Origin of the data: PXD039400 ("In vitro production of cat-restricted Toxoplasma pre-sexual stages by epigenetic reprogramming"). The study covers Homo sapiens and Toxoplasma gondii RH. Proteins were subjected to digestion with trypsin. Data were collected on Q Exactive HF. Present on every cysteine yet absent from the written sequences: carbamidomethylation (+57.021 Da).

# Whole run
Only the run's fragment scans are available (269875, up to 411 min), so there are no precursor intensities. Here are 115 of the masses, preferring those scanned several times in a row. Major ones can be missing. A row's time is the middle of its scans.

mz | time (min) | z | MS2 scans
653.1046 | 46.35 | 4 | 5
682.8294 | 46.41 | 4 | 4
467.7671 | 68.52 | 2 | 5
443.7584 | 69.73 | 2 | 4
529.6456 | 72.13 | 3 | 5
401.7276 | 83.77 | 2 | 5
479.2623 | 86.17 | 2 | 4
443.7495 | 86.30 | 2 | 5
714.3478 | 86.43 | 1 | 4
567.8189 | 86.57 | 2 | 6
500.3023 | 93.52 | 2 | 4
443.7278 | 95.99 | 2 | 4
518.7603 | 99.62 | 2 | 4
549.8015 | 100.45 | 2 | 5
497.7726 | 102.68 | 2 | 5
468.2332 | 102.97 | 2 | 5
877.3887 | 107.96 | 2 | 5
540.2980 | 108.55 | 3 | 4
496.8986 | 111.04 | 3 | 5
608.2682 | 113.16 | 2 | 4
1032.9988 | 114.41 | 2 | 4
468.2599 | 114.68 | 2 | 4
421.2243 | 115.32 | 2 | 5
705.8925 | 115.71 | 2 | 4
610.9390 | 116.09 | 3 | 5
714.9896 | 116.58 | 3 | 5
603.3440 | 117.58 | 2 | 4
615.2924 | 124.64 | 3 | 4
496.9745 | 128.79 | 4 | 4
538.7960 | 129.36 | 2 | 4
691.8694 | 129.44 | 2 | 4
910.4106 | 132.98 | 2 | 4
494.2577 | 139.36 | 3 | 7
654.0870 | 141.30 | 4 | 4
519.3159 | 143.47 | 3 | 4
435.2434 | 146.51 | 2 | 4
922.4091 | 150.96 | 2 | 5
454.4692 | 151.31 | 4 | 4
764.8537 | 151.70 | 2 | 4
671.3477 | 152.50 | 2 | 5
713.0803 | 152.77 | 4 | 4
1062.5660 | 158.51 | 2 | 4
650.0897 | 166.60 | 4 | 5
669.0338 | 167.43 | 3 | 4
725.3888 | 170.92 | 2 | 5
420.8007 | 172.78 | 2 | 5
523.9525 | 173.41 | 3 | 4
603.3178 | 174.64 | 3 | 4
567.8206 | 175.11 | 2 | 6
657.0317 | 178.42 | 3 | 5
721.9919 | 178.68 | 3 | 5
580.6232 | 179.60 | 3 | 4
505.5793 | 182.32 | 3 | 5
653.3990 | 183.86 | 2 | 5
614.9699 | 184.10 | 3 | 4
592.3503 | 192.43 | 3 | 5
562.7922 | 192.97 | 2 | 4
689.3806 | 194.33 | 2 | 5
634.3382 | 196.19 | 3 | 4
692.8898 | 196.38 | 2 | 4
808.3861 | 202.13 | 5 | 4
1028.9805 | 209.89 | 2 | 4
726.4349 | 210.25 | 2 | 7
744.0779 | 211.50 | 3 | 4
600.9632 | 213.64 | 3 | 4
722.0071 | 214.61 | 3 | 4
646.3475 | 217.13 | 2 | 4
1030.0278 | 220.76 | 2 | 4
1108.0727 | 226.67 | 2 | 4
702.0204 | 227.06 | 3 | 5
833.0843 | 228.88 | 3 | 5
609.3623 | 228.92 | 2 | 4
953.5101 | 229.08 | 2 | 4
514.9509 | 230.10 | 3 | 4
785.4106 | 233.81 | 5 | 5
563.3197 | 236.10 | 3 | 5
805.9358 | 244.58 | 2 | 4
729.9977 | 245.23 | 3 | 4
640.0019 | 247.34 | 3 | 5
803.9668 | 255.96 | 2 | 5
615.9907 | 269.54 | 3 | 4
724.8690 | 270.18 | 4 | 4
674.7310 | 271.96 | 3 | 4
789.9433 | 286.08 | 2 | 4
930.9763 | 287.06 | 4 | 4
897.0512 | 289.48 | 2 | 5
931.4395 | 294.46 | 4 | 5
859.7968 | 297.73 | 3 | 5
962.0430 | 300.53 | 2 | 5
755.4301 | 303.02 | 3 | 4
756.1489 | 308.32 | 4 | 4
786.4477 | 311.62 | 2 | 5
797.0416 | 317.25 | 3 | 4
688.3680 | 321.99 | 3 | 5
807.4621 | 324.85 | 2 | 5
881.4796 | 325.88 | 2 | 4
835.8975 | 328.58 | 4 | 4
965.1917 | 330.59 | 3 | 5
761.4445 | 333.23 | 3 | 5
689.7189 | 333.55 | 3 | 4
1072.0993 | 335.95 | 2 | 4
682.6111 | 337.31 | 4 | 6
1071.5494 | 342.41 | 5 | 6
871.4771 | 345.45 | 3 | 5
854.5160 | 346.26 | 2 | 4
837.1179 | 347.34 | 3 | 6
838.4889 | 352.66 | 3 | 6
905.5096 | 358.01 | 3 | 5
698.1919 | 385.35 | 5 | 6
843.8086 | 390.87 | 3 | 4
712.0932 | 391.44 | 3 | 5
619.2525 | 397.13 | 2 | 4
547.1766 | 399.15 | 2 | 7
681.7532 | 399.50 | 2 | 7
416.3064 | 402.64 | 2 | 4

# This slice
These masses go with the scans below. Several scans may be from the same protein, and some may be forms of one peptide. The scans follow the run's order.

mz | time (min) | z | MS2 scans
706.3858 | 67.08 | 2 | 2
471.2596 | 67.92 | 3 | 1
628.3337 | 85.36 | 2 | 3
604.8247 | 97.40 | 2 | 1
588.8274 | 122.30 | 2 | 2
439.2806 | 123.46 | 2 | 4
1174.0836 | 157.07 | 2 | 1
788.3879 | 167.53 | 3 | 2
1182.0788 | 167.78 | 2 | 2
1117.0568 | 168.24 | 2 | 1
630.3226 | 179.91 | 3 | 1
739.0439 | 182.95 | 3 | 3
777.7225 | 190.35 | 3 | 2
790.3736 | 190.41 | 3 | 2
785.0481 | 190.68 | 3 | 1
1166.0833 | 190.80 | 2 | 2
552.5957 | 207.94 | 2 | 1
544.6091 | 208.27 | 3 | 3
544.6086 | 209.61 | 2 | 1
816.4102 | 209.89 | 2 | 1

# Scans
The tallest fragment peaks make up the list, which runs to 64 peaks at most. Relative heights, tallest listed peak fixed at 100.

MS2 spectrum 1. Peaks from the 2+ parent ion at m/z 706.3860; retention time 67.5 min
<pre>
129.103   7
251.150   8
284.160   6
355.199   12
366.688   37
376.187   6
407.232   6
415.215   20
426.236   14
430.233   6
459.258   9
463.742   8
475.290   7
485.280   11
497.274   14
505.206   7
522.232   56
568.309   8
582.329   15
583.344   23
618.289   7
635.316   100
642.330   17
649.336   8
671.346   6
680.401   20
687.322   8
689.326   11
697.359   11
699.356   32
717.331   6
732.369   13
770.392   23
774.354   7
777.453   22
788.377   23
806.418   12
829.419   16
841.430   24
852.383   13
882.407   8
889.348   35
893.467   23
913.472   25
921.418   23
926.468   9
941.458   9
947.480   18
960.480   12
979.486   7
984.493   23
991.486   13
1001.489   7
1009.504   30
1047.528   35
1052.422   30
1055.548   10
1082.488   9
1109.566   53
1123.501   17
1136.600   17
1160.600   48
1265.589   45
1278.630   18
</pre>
Annotated peaks:
ion	m/z
y5	583.344
y6	680.401
y7	777.453
b4	522.232
b5	635.316
b6	732.369
b6²⁺	366.688
b7	829.419
b7²⁺	415.215
b8	926.468
b8²⁺	463.742
y1-H2O	129.103
b4-NH3	505.206
b5-NH3	618.289
Proposed peptide: RSYDIPPPPLEK (prob. 0.99)

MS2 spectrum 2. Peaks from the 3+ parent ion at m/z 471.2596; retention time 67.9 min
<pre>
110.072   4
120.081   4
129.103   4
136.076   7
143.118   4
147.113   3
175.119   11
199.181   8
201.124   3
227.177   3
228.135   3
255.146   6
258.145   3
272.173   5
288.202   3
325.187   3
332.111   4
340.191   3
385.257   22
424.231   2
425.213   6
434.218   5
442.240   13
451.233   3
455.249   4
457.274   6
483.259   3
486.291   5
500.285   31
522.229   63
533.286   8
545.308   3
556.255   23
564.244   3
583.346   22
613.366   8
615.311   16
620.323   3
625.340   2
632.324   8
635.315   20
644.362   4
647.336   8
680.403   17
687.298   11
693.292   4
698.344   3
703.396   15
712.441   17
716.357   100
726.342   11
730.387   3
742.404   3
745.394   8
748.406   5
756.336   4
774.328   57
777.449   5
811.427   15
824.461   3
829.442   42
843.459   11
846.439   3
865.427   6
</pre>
Same neutral mass as scan 1, in a different charge state and at about the same time. Shared peaks include scan 1's b4, b5, y5, y6 and y7.
Annotated peaks:
ion	m/z
y1	147.113
y4	486.291
y5	583.346
y6	680.403
y7	777.449
b4	522.229
b5	635.315
y1-H2O	129.103
y2-H2O	258.145
Imm-Y	136.076
Proposed peptide: RSYDIPPPPLEK (prob. 0.99)

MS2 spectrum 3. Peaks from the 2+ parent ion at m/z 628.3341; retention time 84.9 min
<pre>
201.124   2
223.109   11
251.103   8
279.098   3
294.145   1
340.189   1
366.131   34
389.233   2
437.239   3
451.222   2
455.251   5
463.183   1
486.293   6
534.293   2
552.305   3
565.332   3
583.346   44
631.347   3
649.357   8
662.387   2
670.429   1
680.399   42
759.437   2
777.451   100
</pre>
Compared with scan 2, the neutral mass is about 156.10 Da lighter. Shared peaks include scan 2's y4, y5, y6 and y7. Moved by the same mass: scan 2's b4 to 366.131 (b3 here).
Annotated peaks:
ion	m/z
y4	486.293
y5	583.346
y6	680.399
y7	777.451
b2	251.103
b3	366.131
y5-H2O	565.332
y6-H2O	662.387
y7-H2O	759.437
a2	223.109
int(YD)	279.098
int(PLE)	340.189
int(PPLE)	437.239
int(PPPLE)	534.293
int(PPPPLE)	631.347
Proposed peptide: SYDIPPPPLEK (prob. 0.99)

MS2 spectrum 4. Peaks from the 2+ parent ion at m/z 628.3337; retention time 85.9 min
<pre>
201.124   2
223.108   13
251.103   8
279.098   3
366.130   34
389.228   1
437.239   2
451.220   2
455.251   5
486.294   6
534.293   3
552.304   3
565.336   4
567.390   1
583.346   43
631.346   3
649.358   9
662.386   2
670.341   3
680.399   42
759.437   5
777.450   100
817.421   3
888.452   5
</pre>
Same precursor as scan 3. Shared peaks include scan 3's b2, b3, y4, y5, y6 and y7.
Annotated peaks:
ion	m/z
y4	486.294
y5	583.346
y6	680.399
y7	777.450
y7²⁺	389.228
b2	251.103
b3	366.130
y5-H2O	565.336
y6-H2O	662.386
y7-H2O	759.437
a2	223.108
int(YD)	279.098
int(PPLE)	437.239
int(PPPLE)	534.293
int(PPPPLE)	631.346
Proposed peptide: SYDIPPPPLEK (prob. 0.99)

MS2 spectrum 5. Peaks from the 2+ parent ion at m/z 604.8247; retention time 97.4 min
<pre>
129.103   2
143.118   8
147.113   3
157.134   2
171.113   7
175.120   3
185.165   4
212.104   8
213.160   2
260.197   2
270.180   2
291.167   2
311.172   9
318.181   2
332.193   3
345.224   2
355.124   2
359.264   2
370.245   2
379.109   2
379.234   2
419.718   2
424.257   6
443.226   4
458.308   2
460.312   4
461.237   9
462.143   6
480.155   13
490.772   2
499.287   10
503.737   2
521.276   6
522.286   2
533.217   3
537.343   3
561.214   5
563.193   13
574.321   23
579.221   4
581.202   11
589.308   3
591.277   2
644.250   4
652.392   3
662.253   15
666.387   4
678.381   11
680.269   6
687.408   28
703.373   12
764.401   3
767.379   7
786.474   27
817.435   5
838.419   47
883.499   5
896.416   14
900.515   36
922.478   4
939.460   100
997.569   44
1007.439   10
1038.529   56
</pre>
Annotated peaks:
ion	m/z
y1	147.113
y2	260.197
y3	359.264
y4	460.312
y5	678.381
y6	838.419
y7	939.460
y8	1038.529
b2	171.113
b3	270.180
y1-H2O	129.103
y7-H2O²⁺	461.237
a2	143.118
int(TCW(diox)-H2O)	462.143
int(TCW(diox))	480.155
int(VTCW(diox))	579.221
int(TCW(diox)T)	581.202
Proposed peptide: AVVTCW(diox)TVLK (prob. 0.90)

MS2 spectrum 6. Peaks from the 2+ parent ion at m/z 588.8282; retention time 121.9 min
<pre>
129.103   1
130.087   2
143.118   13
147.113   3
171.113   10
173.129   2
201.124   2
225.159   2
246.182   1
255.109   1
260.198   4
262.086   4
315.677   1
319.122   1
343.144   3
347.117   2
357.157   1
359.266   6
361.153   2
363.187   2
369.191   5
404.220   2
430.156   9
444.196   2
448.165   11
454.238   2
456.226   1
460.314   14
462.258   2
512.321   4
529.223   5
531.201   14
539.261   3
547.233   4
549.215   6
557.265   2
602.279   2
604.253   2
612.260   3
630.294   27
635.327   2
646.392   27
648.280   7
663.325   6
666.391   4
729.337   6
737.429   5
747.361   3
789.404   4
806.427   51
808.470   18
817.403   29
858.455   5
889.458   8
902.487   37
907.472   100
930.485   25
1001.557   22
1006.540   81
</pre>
Against scan 5, the neutral mass is about 31.99 Da lighter. Shared peaks include scan 5's b2, y1, y2, y3 and y4. Moved by the same mass: scan 5's y5 to 646.392, y6 to 806.427, y7 to 907.472, y8 to 1006.540.
Annotated peaks:
ion	m/z
y1	147.113
y2	260.198
y3	359.266
y4	460.314
y5	646.392
y6	806.427
y7	907.472
y7²⁺	454.238
y8	1006.540
b2	171.113
y1-H2O	129.103
y1-NH3	130.087
y6-NH3	789.404
y7-H2O	889.458
a2	143.118
int(VT-CO)	173.129
int(VT)	201.124
int(TC)	262.086
int(CW-CO)	319.122
int(VTC-H2O)	343.144
int(CW)	347.117
int(VTC)	361.153
int(TCW-H2O)	430.156
int(TCW)	448.165
int(VTCW)	547.233
int(TCWT)	549.215
Proposed peptide: AVVTCWTVLK (prob. 0.99)
Another precursor seems to contribute: KGVNLPGAAVDLPAVSEK/3 at m/z 589.00, with y3 363.187, y4 462.258, b5 512.321, b7 666.391, b8 737.429, b9 808.470, y8 858.455

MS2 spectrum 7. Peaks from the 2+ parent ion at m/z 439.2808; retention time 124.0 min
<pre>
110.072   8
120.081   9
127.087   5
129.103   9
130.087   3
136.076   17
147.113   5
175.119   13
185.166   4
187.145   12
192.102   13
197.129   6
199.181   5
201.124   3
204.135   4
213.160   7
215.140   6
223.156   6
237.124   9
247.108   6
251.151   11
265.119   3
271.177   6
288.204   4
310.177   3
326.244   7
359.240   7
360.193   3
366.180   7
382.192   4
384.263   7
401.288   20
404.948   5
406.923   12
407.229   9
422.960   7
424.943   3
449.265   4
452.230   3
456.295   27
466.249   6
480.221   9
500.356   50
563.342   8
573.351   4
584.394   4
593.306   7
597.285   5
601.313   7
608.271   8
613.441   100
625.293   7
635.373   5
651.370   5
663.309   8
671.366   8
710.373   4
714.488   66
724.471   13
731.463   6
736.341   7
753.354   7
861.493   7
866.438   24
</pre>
Annotated peaks:
ion	m/z
y1	175.119
y2	288.204
y3	401.288
y4	500.356
y5	613.441
y6	714.488
b2	265.119
y2-NH3	271.177
y3-NH3	384.263
b2-H2O	247.108
b3-H2O	360.193
a2	237.124
int(LV-CO)	185.166
int(TL-CO)	187.145
int(TL-H2O)	197.129
int(LV)	213.160
int(TL)	215.140
int(LVL)	326.244
Imm-Y	136.076
Proposed peptide: YTLVLIR (prob. 0.99)

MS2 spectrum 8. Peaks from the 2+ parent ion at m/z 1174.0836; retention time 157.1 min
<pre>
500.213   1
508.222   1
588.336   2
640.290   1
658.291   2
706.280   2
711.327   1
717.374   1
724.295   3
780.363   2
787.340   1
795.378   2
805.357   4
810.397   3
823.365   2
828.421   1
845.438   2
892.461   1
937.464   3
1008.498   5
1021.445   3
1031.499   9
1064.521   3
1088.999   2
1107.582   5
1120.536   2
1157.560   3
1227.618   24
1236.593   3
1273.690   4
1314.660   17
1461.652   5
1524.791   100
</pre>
Annotated peaks:
ion	m/z
y6	588.336
y7	717.374
y8	845.438
y10	1031.499
y12	1227.618
y13	1314.660
y15	1524.791
b4	508.222
b6	724.295
b7	823.365
b10	1120.536
y8-NH3	828.421
b6-H2O	706.280
b7-H2O	805.357
Proposed peptide: FTGW(ox)TDVPLSPVGEQEAVEAAK (prob. 0.35)

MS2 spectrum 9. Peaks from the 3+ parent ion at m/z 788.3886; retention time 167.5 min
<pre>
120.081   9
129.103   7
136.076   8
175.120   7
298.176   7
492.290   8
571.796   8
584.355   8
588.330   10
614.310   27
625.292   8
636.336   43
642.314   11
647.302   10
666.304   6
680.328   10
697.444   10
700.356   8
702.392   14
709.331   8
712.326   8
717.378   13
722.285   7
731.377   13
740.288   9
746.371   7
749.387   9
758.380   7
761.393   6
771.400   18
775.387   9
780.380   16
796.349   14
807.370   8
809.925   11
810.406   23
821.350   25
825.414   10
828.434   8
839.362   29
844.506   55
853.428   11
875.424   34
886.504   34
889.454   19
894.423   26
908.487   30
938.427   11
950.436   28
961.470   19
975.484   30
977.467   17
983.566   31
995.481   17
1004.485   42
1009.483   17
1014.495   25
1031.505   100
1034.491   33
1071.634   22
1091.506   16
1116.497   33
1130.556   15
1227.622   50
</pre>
Annotated peaks:
ion	m/z
y6	588.330
y7	717.378
y10	1031.505
y11	1130.556
y12	1227.622
y12²⁺	614.310
b6	740.288
b7	839.362
y1-H2O	129.103
y7-NH3	700.356
b6-H2O	722.285
b7-H2O	821.350
int(PLS)	298.176
Imm-F	120.081
Proposed peptide: FTGW(diox)TDVPLSPVGEQEAVEAAK (prob. 0.35)

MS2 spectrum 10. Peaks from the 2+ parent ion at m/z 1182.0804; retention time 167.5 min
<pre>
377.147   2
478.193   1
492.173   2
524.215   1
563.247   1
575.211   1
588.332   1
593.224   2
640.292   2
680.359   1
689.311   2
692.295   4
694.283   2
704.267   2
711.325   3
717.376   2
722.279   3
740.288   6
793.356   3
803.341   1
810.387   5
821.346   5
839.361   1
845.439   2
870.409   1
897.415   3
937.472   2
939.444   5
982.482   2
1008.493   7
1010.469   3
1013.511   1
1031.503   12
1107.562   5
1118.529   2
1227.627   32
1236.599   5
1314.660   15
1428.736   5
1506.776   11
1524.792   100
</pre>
Annotated peaks:
ion	m/z
y6	588.332
y7	717.376
y8	845.439
y10	1031.503
y12	1227.627
y13	1314.660
y15	1524.792
b4	524.215
b6	740.288
b7	839.361
y15-H2O	1506.776
b6-H2O	722.279
b7-H2O	821.346
b10-H2O	1118.529
int(TGW(diox))	377.147
int(TGW(diox)T)	478.193
int(GW(diox)TD)	492.173
int(PVGEQE)	640.292
Proposed peptide: FTGW(diox)TDVPLSPVGEQEAVEAAK (prob. 0.30)

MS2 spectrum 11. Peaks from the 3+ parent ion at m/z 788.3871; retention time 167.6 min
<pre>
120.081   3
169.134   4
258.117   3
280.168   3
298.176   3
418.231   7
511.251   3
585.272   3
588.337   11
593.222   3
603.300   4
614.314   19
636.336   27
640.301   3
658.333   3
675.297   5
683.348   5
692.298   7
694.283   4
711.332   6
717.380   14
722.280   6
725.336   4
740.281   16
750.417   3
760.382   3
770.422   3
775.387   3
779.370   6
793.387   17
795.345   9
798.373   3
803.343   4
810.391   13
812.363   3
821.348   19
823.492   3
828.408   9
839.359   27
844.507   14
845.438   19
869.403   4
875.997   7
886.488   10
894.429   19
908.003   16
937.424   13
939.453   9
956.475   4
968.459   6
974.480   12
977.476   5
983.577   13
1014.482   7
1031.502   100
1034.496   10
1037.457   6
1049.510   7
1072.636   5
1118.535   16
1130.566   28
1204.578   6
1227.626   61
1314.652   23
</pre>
Annotated peaks:
ion	m/z
y4	418.231
y6	588.337
y7	717.380
y8	845.438
y9	974.480
y10	1031.502
y11	1130.566
y12	1227.626
y12²⁺	614.314
y13	1314.652
b7	839.359
y8-NH3	828.408
y9-H2O	956.475
y10-NH3	1014.482
b6-H2O	722.280
b7-H2O	821.348
int(PLS-H2O)	280.168
int(PLS)	298.176
int(PVGEQ)	511.251
Imm-F	120.081
Proposed peptide: FTGW(diox)TDVPLSPVGEQEAVEAAK (prob. 0.80)

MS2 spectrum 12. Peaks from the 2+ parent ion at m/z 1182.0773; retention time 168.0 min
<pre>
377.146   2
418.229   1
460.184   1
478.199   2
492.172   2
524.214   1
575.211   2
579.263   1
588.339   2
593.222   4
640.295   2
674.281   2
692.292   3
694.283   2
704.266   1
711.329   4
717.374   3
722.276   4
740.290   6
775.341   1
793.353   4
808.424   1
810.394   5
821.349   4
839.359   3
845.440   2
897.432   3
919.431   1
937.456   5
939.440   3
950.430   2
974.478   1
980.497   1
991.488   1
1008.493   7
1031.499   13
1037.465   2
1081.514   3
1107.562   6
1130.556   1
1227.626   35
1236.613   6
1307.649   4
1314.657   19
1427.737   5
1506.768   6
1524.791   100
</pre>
Annotated peaks:
ion	m/z
y4	418.229
y6	588.339
y7	717.374
y8	845.440
y9	974.478
y10	1031.499
y11	1130.556
y12	1227.626
y13	1314.657
y14	1427.737
y15	1524.791
b4	524.214
b6	740.290
b7	839.359
y15-H2O	1506.768
b6-H2O	722.276
b7-H2O	821.349
int(TGW(diox))	377.146
int(GW(diox)TD)	492.172
int(PVGEQE)	640.295
Proposed peptide: FTGW(diox)TDVPLSPVGEQEAVEAAK (prob. 0.85)

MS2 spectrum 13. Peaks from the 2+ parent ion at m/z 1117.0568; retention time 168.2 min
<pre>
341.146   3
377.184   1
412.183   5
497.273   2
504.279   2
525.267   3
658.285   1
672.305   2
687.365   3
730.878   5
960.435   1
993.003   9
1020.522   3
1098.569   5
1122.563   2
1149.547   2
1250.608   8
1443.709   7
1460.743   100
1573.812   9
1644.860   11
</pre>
Annotated peaks:
ion	m/z
y4	504.279
y8	1020.522
y9	1149.547
y10	1250.608
y12	1460.743
y12²⁺	730.878
y13	1573.812
y14	1644.860
y17²⁺	993.003
b6	658.285
y12-NH3	1443.709
int(PNE)	341.146
int(PNEA)	412.183
int(PNEAL)	525.267
Proposed peptide: M(ox)VPNEALPLTECLKDTVER via the M+2 peak (prob. 0.90)

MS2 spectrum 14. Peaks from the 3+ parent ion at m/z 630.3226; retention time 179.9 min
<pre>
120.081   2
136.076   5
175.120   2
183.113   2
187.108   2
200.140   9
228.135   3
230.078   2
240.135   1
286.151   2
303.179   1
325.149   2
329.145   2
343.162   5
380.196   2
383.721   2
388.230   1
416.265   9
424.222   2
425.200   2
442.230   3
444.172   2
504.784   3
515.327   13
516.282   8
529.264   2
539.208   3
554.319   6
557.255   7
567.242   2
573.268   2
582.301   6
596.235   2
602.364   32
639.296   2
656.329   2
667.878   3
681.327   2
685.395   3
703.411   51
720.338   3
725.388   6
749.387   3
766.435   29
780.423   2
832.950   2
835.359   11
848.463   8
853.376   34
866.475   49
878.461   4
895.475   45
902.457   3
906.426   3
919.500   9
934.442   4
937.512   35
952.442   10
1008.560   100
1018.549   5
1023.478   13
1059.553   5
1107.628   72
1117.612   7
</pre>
Annotated peaks:
ion	m/z
y1	175.120
y2	303.179
y3	416.265
y4	515.327
y5	602.364
y6	703.411
y7	866.475
y8	937.512
b7	853.376
b8	952.442
b9	1023.478
y2-NH3	286.151
y6-H2O	685.395
y7-H2O	848.463
y8-H2O	919.500
b2-H2O	240.135
b5-H2O	573.268
b6-H2O	720.338
b7-H2O	835.359
int(SV)	187.108
Imm-F	120.081
Imm-Y	136.076
Proposed peptide: EKGFEFDVAYTSVLQR (prob. 0.99)
Another precursor seems to contribute: NLDVDNLVIEHIQVNR/3 at m/z 631.01, with b2 228.135, b3 343.162, y3 388.230, b4 442.230, b5 557.255, y6 766.435, y7 895.475, y8 1008.560, y9 1107.628

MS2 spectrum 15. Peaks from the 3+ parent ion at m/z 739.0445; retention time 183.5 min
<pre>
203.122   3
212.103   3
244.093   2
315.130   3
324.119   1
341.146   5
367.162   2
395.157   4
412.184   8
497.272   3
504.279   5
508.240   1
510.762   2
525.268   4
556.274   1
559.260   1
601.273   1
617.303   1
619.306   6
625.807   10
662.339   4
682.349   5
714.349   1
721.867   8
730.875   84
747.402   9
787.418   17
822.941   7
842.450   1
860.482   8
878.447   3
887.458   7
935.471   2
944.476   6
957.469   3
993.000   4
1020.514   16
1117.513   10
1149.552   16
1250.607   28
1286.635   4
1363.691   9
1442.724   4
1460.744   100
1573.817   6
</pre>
Annotated peaks:
ion	m/z
y4	504.279
y5	619.306
y6	747.402
y7	860.482
y8	1020.514
y8²⁺	510.762
y9	1149.552
y10	1250.607
y10²⁺	625.807
y11	1363.691
y11²⁺	682.349
y12	1460.744
y12²⁺	730.875
y13	1573.817
y13²⁺	787.418
y14²⁺	822.941
y15²⁺	887.458
y16²⁺	944.476
y17²⁺	993.000
y17³⁺	662.339
y12-H2O	1442.724
y12-H2O²⁺	721.867
y15-H2O²⁺	878.447
y16-H2O²⁺	935.471
a2	203.122
int(PN)	212.103
int(NE)	244.093
int(NEA)	315.130
int(PNE)	341.146
int(PNEA)	412.184
int(PNEAL)	525.268
int(PLTECL)	714.349
Proposed peptide: MVPNEALPLTECLKDTVER (prob. 0.99)

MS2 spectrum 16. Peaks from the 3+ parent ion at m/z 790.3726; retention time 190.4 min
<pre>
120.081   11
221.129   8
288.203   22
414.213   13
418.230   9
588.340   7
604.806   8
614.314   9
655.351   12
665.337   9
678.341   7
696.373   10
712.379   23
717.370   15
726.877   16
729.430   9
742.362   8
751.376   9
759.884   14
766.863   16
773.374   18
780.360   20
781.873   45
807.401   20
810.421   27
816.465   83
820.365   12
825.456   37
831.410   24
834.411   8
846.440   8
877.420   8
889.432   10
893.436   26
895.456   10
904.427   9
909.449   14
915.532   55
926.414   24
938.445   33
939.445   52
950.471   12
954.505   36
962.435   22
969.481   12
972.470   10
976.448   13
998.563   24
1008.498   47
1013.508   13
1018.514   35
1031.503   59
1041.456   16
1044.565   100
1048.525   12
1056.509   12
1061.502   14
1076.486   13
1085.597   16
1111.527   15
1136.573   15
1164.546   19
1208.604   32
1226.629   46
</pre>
Annotated peaks: no assignments
Proposed peptide: no peptide assigned

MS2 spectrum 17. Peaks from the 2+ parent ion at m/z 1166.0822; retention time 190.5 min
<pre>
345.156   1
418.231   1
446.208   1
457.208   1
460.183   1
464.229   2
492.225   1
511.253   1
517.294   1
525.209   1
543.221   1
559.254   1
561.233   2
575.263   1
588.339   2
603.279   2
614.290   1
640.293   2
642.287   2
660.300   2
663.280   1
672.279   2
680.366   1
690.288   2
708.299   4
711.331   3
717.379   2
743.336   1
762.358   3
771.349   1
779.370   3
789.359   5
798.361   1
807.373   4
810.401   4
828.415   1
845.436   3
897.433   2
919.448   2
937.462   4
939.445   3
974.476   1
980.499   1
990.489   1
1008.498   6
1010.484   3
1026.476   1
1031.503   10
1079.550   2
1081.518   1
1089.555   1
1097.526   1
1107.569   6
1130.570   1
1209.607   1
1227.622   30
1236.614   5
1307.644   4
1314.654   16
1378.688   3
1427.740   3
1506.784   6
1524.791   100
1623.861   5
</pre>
Relative to scan 12, this peptide measures about 31.99 Da lighter. Shared peaks include that scan's y8, y9, y10, y11, y12, y13, y14 and y15. Moved by the same mass: that scan's b4 to 492.225, b6 to 708.299, b7 to 807.373.
Annotated peaks:
ion	m/z
y4	418.231
y5	517.294
y6	588.339
y7	717.379
y8	845.436
y9	974.476
y10	1031.503
y11	1130.570
y12	1227.622
y13	1314.654
y14	1427.740
y15	1524.791
y16	1623.861
b4	492.225
b6	708.299
b7	807.373
y8-NH3	828.415
y12-H2O	1209.607
y15-H2O	1506.784
b5-H2O	575.263
b6-H2O	690.288
b7-H2O	789.359
a4	464.229
a7	779.370
int(TGW)	345.156
int(GWTD)	460.183
int(PVGEQ)	511.253
int(PVGEQE)	640.293
Proposed peptide: FTGWTDVPLSPVGEQEAVEAAK (prob. 0.99)

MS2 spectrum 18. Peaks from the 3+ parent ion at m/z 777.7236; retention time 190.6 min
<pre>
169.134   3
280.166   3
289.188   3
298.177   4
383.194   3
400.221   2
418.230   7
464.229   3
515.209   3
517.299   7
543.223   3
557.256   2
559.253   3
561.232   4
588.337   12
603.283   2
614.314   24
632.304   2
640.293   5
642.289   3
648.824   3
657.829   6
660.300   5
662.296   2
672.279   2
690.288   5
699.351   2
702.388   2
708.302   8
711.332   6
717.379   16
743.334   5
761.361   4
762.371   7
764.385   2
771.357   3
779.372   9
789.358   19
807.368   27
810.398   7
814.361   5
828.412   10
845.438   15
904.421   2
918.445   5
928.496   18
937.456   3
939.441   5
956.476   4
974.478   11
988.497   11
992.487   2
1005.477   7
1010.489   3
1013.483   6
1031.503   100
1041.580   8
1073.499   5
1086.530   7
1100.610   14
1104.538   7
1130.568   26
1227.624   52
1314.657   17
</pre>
Same neutral mass as scan 17, at another charge and at about the same time. Shared peaks include scan 17's y6, y7, y8, y9, y10, y11, y12 and y13.
Annotated peaks:
ion	m/z
y3	289.188
y4	418.230
y5	517.299
y6	588.337
y7	717.379
y8	845.438
y9	974.478
y10	1031.503
y11	1130.568
y12	1227.624
y12²⁺	614.314
y13	1314.657
y13²⁺	657.829
b6	708.302
b7	807.368
b8	904.421
b10	1104.538
y4-H2O	400.221
y8-NH3	828.412
y9-H2O	956.476
y10-H2O	1013.483
y13-H2O²⁺	648.824
b6-H2O	690.288
b7-H2O	789.358
b10-H2O	1086.530
a7	779.372
int(PLS-H2O)	280.166
int(PLS)	298.177
int(PVGE)	383.194
int(PVGEQE)	640.293
Proposed peptide: FTGWTDVPLSPVGEQEAVEAAK (prob. 0.99)

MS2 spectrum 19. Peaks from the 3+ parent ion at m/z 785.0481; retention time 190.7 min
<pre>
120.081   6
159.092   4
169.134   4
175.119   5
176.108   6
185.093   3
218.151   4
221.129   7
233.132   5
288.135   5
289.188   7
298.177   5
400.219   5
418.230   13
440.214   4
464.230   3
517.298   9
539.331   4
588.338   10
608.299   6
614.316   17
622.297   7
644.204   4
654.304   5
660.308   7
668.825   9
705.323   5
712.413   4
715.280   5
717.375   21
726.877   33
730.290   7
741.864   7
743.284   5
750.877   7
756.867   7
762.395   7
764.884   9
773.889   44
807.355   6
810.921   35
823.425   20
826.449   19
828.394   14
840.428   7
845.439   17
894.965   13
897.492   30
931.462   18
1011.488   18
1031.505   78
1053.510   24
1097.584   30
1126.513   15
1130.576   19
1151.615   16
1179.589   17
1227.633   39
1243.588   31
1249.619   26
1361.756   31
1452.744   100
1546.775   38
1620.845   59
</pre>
Annotated peaks: no assignments
Proposed peptide: unassigned

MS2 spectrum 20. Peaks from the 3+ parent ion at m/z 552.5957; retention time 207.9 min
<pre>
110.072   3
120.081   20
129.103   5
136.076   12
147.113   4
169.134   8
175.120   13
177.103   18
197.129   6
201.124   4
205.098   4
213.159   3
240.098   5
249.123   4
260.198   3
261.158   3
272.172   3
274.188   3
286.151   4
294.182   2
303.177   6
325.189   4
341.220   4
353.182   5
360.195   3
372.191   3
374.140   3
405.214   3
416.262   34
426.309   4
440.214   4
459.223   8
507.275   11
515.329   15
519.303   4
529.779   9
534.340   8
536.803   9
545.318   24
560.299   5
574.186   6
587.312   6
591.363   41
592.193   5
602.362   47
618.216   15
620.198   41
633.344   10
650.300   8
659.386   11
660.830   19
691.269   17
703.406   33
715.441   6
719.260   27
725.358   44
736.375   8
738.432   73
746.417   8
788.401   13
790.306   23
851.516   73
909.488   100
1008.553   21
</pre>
Compared with scan 14, the neutral mass is about 233.18 Da lighter. Shared peaks include that scan's y1, y2, y3, y4, y5 and y6. Shifted by that mass: scan 14's b7 to 620.198 (b5 here), b8 to 719.260 (b6 here), b9 to 790.306 (b7 here).
Annotated peaks:
ion	m/z
y1	175.120
y2	303.177
y3	416.262
y4	515.329
y5	602.362
y6	703.406
b2	205.098
b5	620.198
b6	719.260
b7	790.306
y2-NH3	286.151
a2	177.103
a6	691.269
int(VLQ)	341.220
Imm-F	120.081
Imm-Y	136.076
Proposed peptide: GFEFDVAYTSVLQR and an aluminium ion in place of three protons (+23.958 Da), position not fixed by the fragments (prob. 0.90)

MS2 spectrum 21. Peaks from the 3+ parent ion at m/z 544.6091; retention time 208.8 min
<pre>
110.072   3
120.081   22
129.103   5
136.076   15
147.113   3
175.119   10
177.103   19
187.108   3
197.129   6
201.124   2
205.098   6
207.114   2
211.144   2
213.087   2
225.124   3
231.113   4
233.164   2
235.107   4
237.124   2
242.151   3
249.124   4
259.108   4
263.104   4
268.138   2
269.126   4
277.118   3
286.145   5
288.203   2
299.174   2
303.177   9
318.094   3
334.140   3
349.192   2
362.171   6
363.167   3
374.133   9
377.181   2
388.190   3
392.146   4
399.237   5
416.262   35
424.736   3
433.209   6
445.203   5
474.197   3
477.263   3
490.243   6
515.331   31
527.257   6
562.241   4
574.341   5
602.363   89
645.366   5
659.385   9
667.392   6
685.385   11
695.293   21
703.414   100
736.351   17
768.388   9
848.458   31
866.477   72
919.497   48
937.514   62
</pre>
Against scan 20, the neutral mass is about 23.96 Da lighter. Recurring here: that scan's b2, y1, y2, y3, y4, y5 and y6. Shifted by that mass: that scan's b6 to 695.293.
Annotated peaks:
ion	m/z
y1	175.119
y2	303.177
y3	416.262
y4	515.331
y5	602.363
y6	703.414
y7	866.477
y8	937.514
b2	205.098
b3	334.140
b6	695.293
y3-NH3	399.237
y7-H2O	848.458
y7-H2O²⁺	424.736
y8-H2O	919.497
a2	177.103
int(SV)	187.108
int(AY-CO)	207.114
int(AY)	235.107
int(LQ)	242.151
int(FE-CO)	249.124
int(FE-H2O)	259.108
int(FD)	263.104
int(FE)	277.118
int(FDV)	362.171
int(EFD-H2O)	374.133
int(EFD)	392.146
int(FDVA)	433.209
Imm-F	120.081
Imm-Y	136.076
Proposed peptide: GFEFDVAYTSVLQR (prob. 0.99)

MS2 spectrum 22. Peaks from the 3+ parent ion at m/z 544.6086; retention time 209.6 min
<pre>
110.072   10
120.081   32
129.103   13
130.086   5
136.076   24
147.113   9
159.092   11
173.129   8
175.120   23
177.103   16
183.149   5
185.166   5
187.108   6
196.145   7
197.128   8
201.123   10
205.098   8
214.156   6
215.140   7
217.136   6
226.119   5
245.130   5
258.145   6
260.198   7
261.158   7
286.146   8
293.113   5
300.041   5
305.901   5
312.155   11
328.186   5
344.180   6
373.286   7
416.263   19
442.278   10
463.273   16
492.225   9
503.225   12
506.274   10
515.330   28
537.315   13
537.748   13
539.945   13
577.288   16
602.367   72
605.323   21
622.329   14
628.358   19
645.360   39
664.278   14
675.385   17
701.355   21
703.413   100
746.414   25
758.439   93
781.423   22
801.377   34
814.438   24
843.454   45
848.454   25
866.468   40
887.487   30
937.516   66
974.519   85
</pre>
Same precursor as scan 21. Shared peaks include scan 21's b2, y1, y3, y4, y5, y6, y7 and y8.
Annotated peaks:
ion	m/z
y1	175.120
y3	416.263
y4	515.330
y5	602.367
y6	703.413
y7	866.468
y8	937.516
b2	205.098
a2	177.103
Imm-F	120.081
Imm-Y	136.076
Proposed peptide: GFEFDVAYTSVLQR (prob. 0.99)

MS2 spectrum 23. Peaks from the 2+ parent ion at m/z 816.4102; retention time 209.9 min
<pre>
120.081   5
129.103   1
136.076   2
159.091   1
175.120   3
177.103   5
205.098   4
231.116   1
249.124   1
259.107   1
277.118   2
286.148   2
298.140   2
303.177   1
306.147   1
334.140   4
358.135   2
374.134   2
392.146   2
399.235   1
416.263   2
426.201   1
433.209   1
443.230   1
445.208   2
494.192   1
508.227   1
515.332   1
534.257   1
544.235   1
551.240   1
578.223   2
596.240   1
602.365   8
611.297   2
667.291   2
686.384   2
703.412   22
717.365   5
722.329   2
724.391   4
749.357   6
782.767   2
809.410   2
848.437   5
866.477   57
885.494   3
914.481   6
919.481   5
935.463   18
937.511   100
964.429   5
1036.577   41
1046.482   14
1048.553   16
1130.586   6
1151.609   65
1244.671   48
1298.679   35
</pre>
Same neutral mass as scan 21, in a different charge state. The peaks in common include scan 21's y1, y2, y3, y4, y5, y6, y7 and y8.
Annotated peaks:
ion	m/z
y1	175.120
y2	303.177
y3	416.263
y4	515.332
y5	602.365
y6	703.412
y7	866.477
y8	937.511
y9	1036.577
y10	1151.609
y11	1298.679
b2	205.098
b3	334.140
b5	596.240
y2-NH3	286.148
y3-NH3	399.235
y6-NH3	686.384
b5-H2O	578.223
a2	177.103
a3	306.147
int(FE-CO)	249.124
int(FE-H2O)	259.107
int(FE)	277.118
int(EFD-H2O)	374.134
int(EFD)	392.146
int(FDVA)	433.209
Imm-F	120.081
Imm-Y	136.076
Proposed peptide: GFEFDVAYTSVLQR (prob. 0.99)

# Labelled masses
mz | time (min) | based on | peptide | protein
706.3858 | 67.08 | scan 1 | RSYDIPPPPLEK | Phosphoglycerate mutase (A0A125YK30)
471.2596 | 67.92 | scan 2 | RSYDIPPPPLEK | Phosphoglycerate mutase (A0A125YK30)
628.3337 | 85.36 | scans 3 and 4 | SYDIPPPPLEK | Phosphoglycerate mutase (A0A125YK30)
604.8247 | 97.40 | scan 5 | AVVTCW(diox)TVLK | Phosphoglycerate mutase (A0A125YK30)
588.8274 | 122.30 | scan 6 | AVVTCWTVLK | Phosphoglycerate mutase (A0A125YK30)
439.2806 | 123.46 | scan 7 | YTLVLIR | Phosphoglycerate mutase (A0A125YK30)
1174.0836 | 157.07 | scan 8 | FTGW(ox)TDVPLSPVGEQEAVEAAK (only a guess) | Phosphoglycerate mutase (A0A125YK30), if the peptide is right
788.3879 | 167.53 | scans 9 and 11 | FTGW(diox)TDVPLSPVGEQEAVEAAK (uncertain) | Phosphoglycerate mutase (A0A125YK30), if the peptide is right
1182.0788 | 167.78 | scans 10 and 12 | FTGW(diox)TDVPLSPVGEQEAVEAAK | Phosphoglycerate mutase (A0A125YK30)
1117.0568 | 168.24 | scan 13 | M(ox)VPNEALPLTECLKDTVER via the M+2 peak | Phosphoglycerate mutase (A0A125YK30)
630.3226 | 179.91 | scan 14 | EKGFEFDVAYTSVLQR | Phosphoglycerate mutase (A0A125YK30)
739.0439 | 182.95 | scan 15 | MVPNEALPLTECLKDTVER | Phosphoglycerate mutase (A0A125YK30)
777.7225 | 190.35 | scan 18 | FTGWTDVPLSPVGEQEAVEAAK | Phosphoglycerate mutase (A0A125YK30)
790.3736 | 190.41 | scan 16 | no label | -
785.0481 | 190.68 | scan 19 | no label | -
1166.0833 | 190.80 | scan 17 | FTGWTDVPLSPVGEQEAVEAAK | Phosphoglycerate mutase (A0A125YK30)
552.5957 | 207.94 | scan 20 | GFEFDVAYTSVLQR with an aluminium ion in place of three protons (+23.958 Da); the site is not settled | Phosphoglycerate mutase (A0A125YK30)
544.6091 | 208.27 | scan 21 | GFEFDVAYTSVLQR | Phosphoglycerate mutase (A0A125YK30)
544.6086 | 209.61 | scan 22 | GFEFDVAYTSVLQR | Phosphoglycerate mutase (A0A125YK30)
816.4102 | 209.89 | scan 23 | GFEFDVAYTSVLQR | Phosphoglycerate mutase (A0A125YK30)

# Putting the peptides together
- Scans 1, 2, 3, 4, 5, 6, 7, 12, 13, 14, 15, 17, 18, 20, 21, 22 and 23: 8 peptides of Phosphoglycerate mutase (TGVEG_297060, A0A125YK30, Toxoplasma gondii). These scans cover residues 93-99, 111-132, 136-161, 206-217 and 231-249 of its 339 residues. Scans 8, 9, 10 and 11 may belong here too.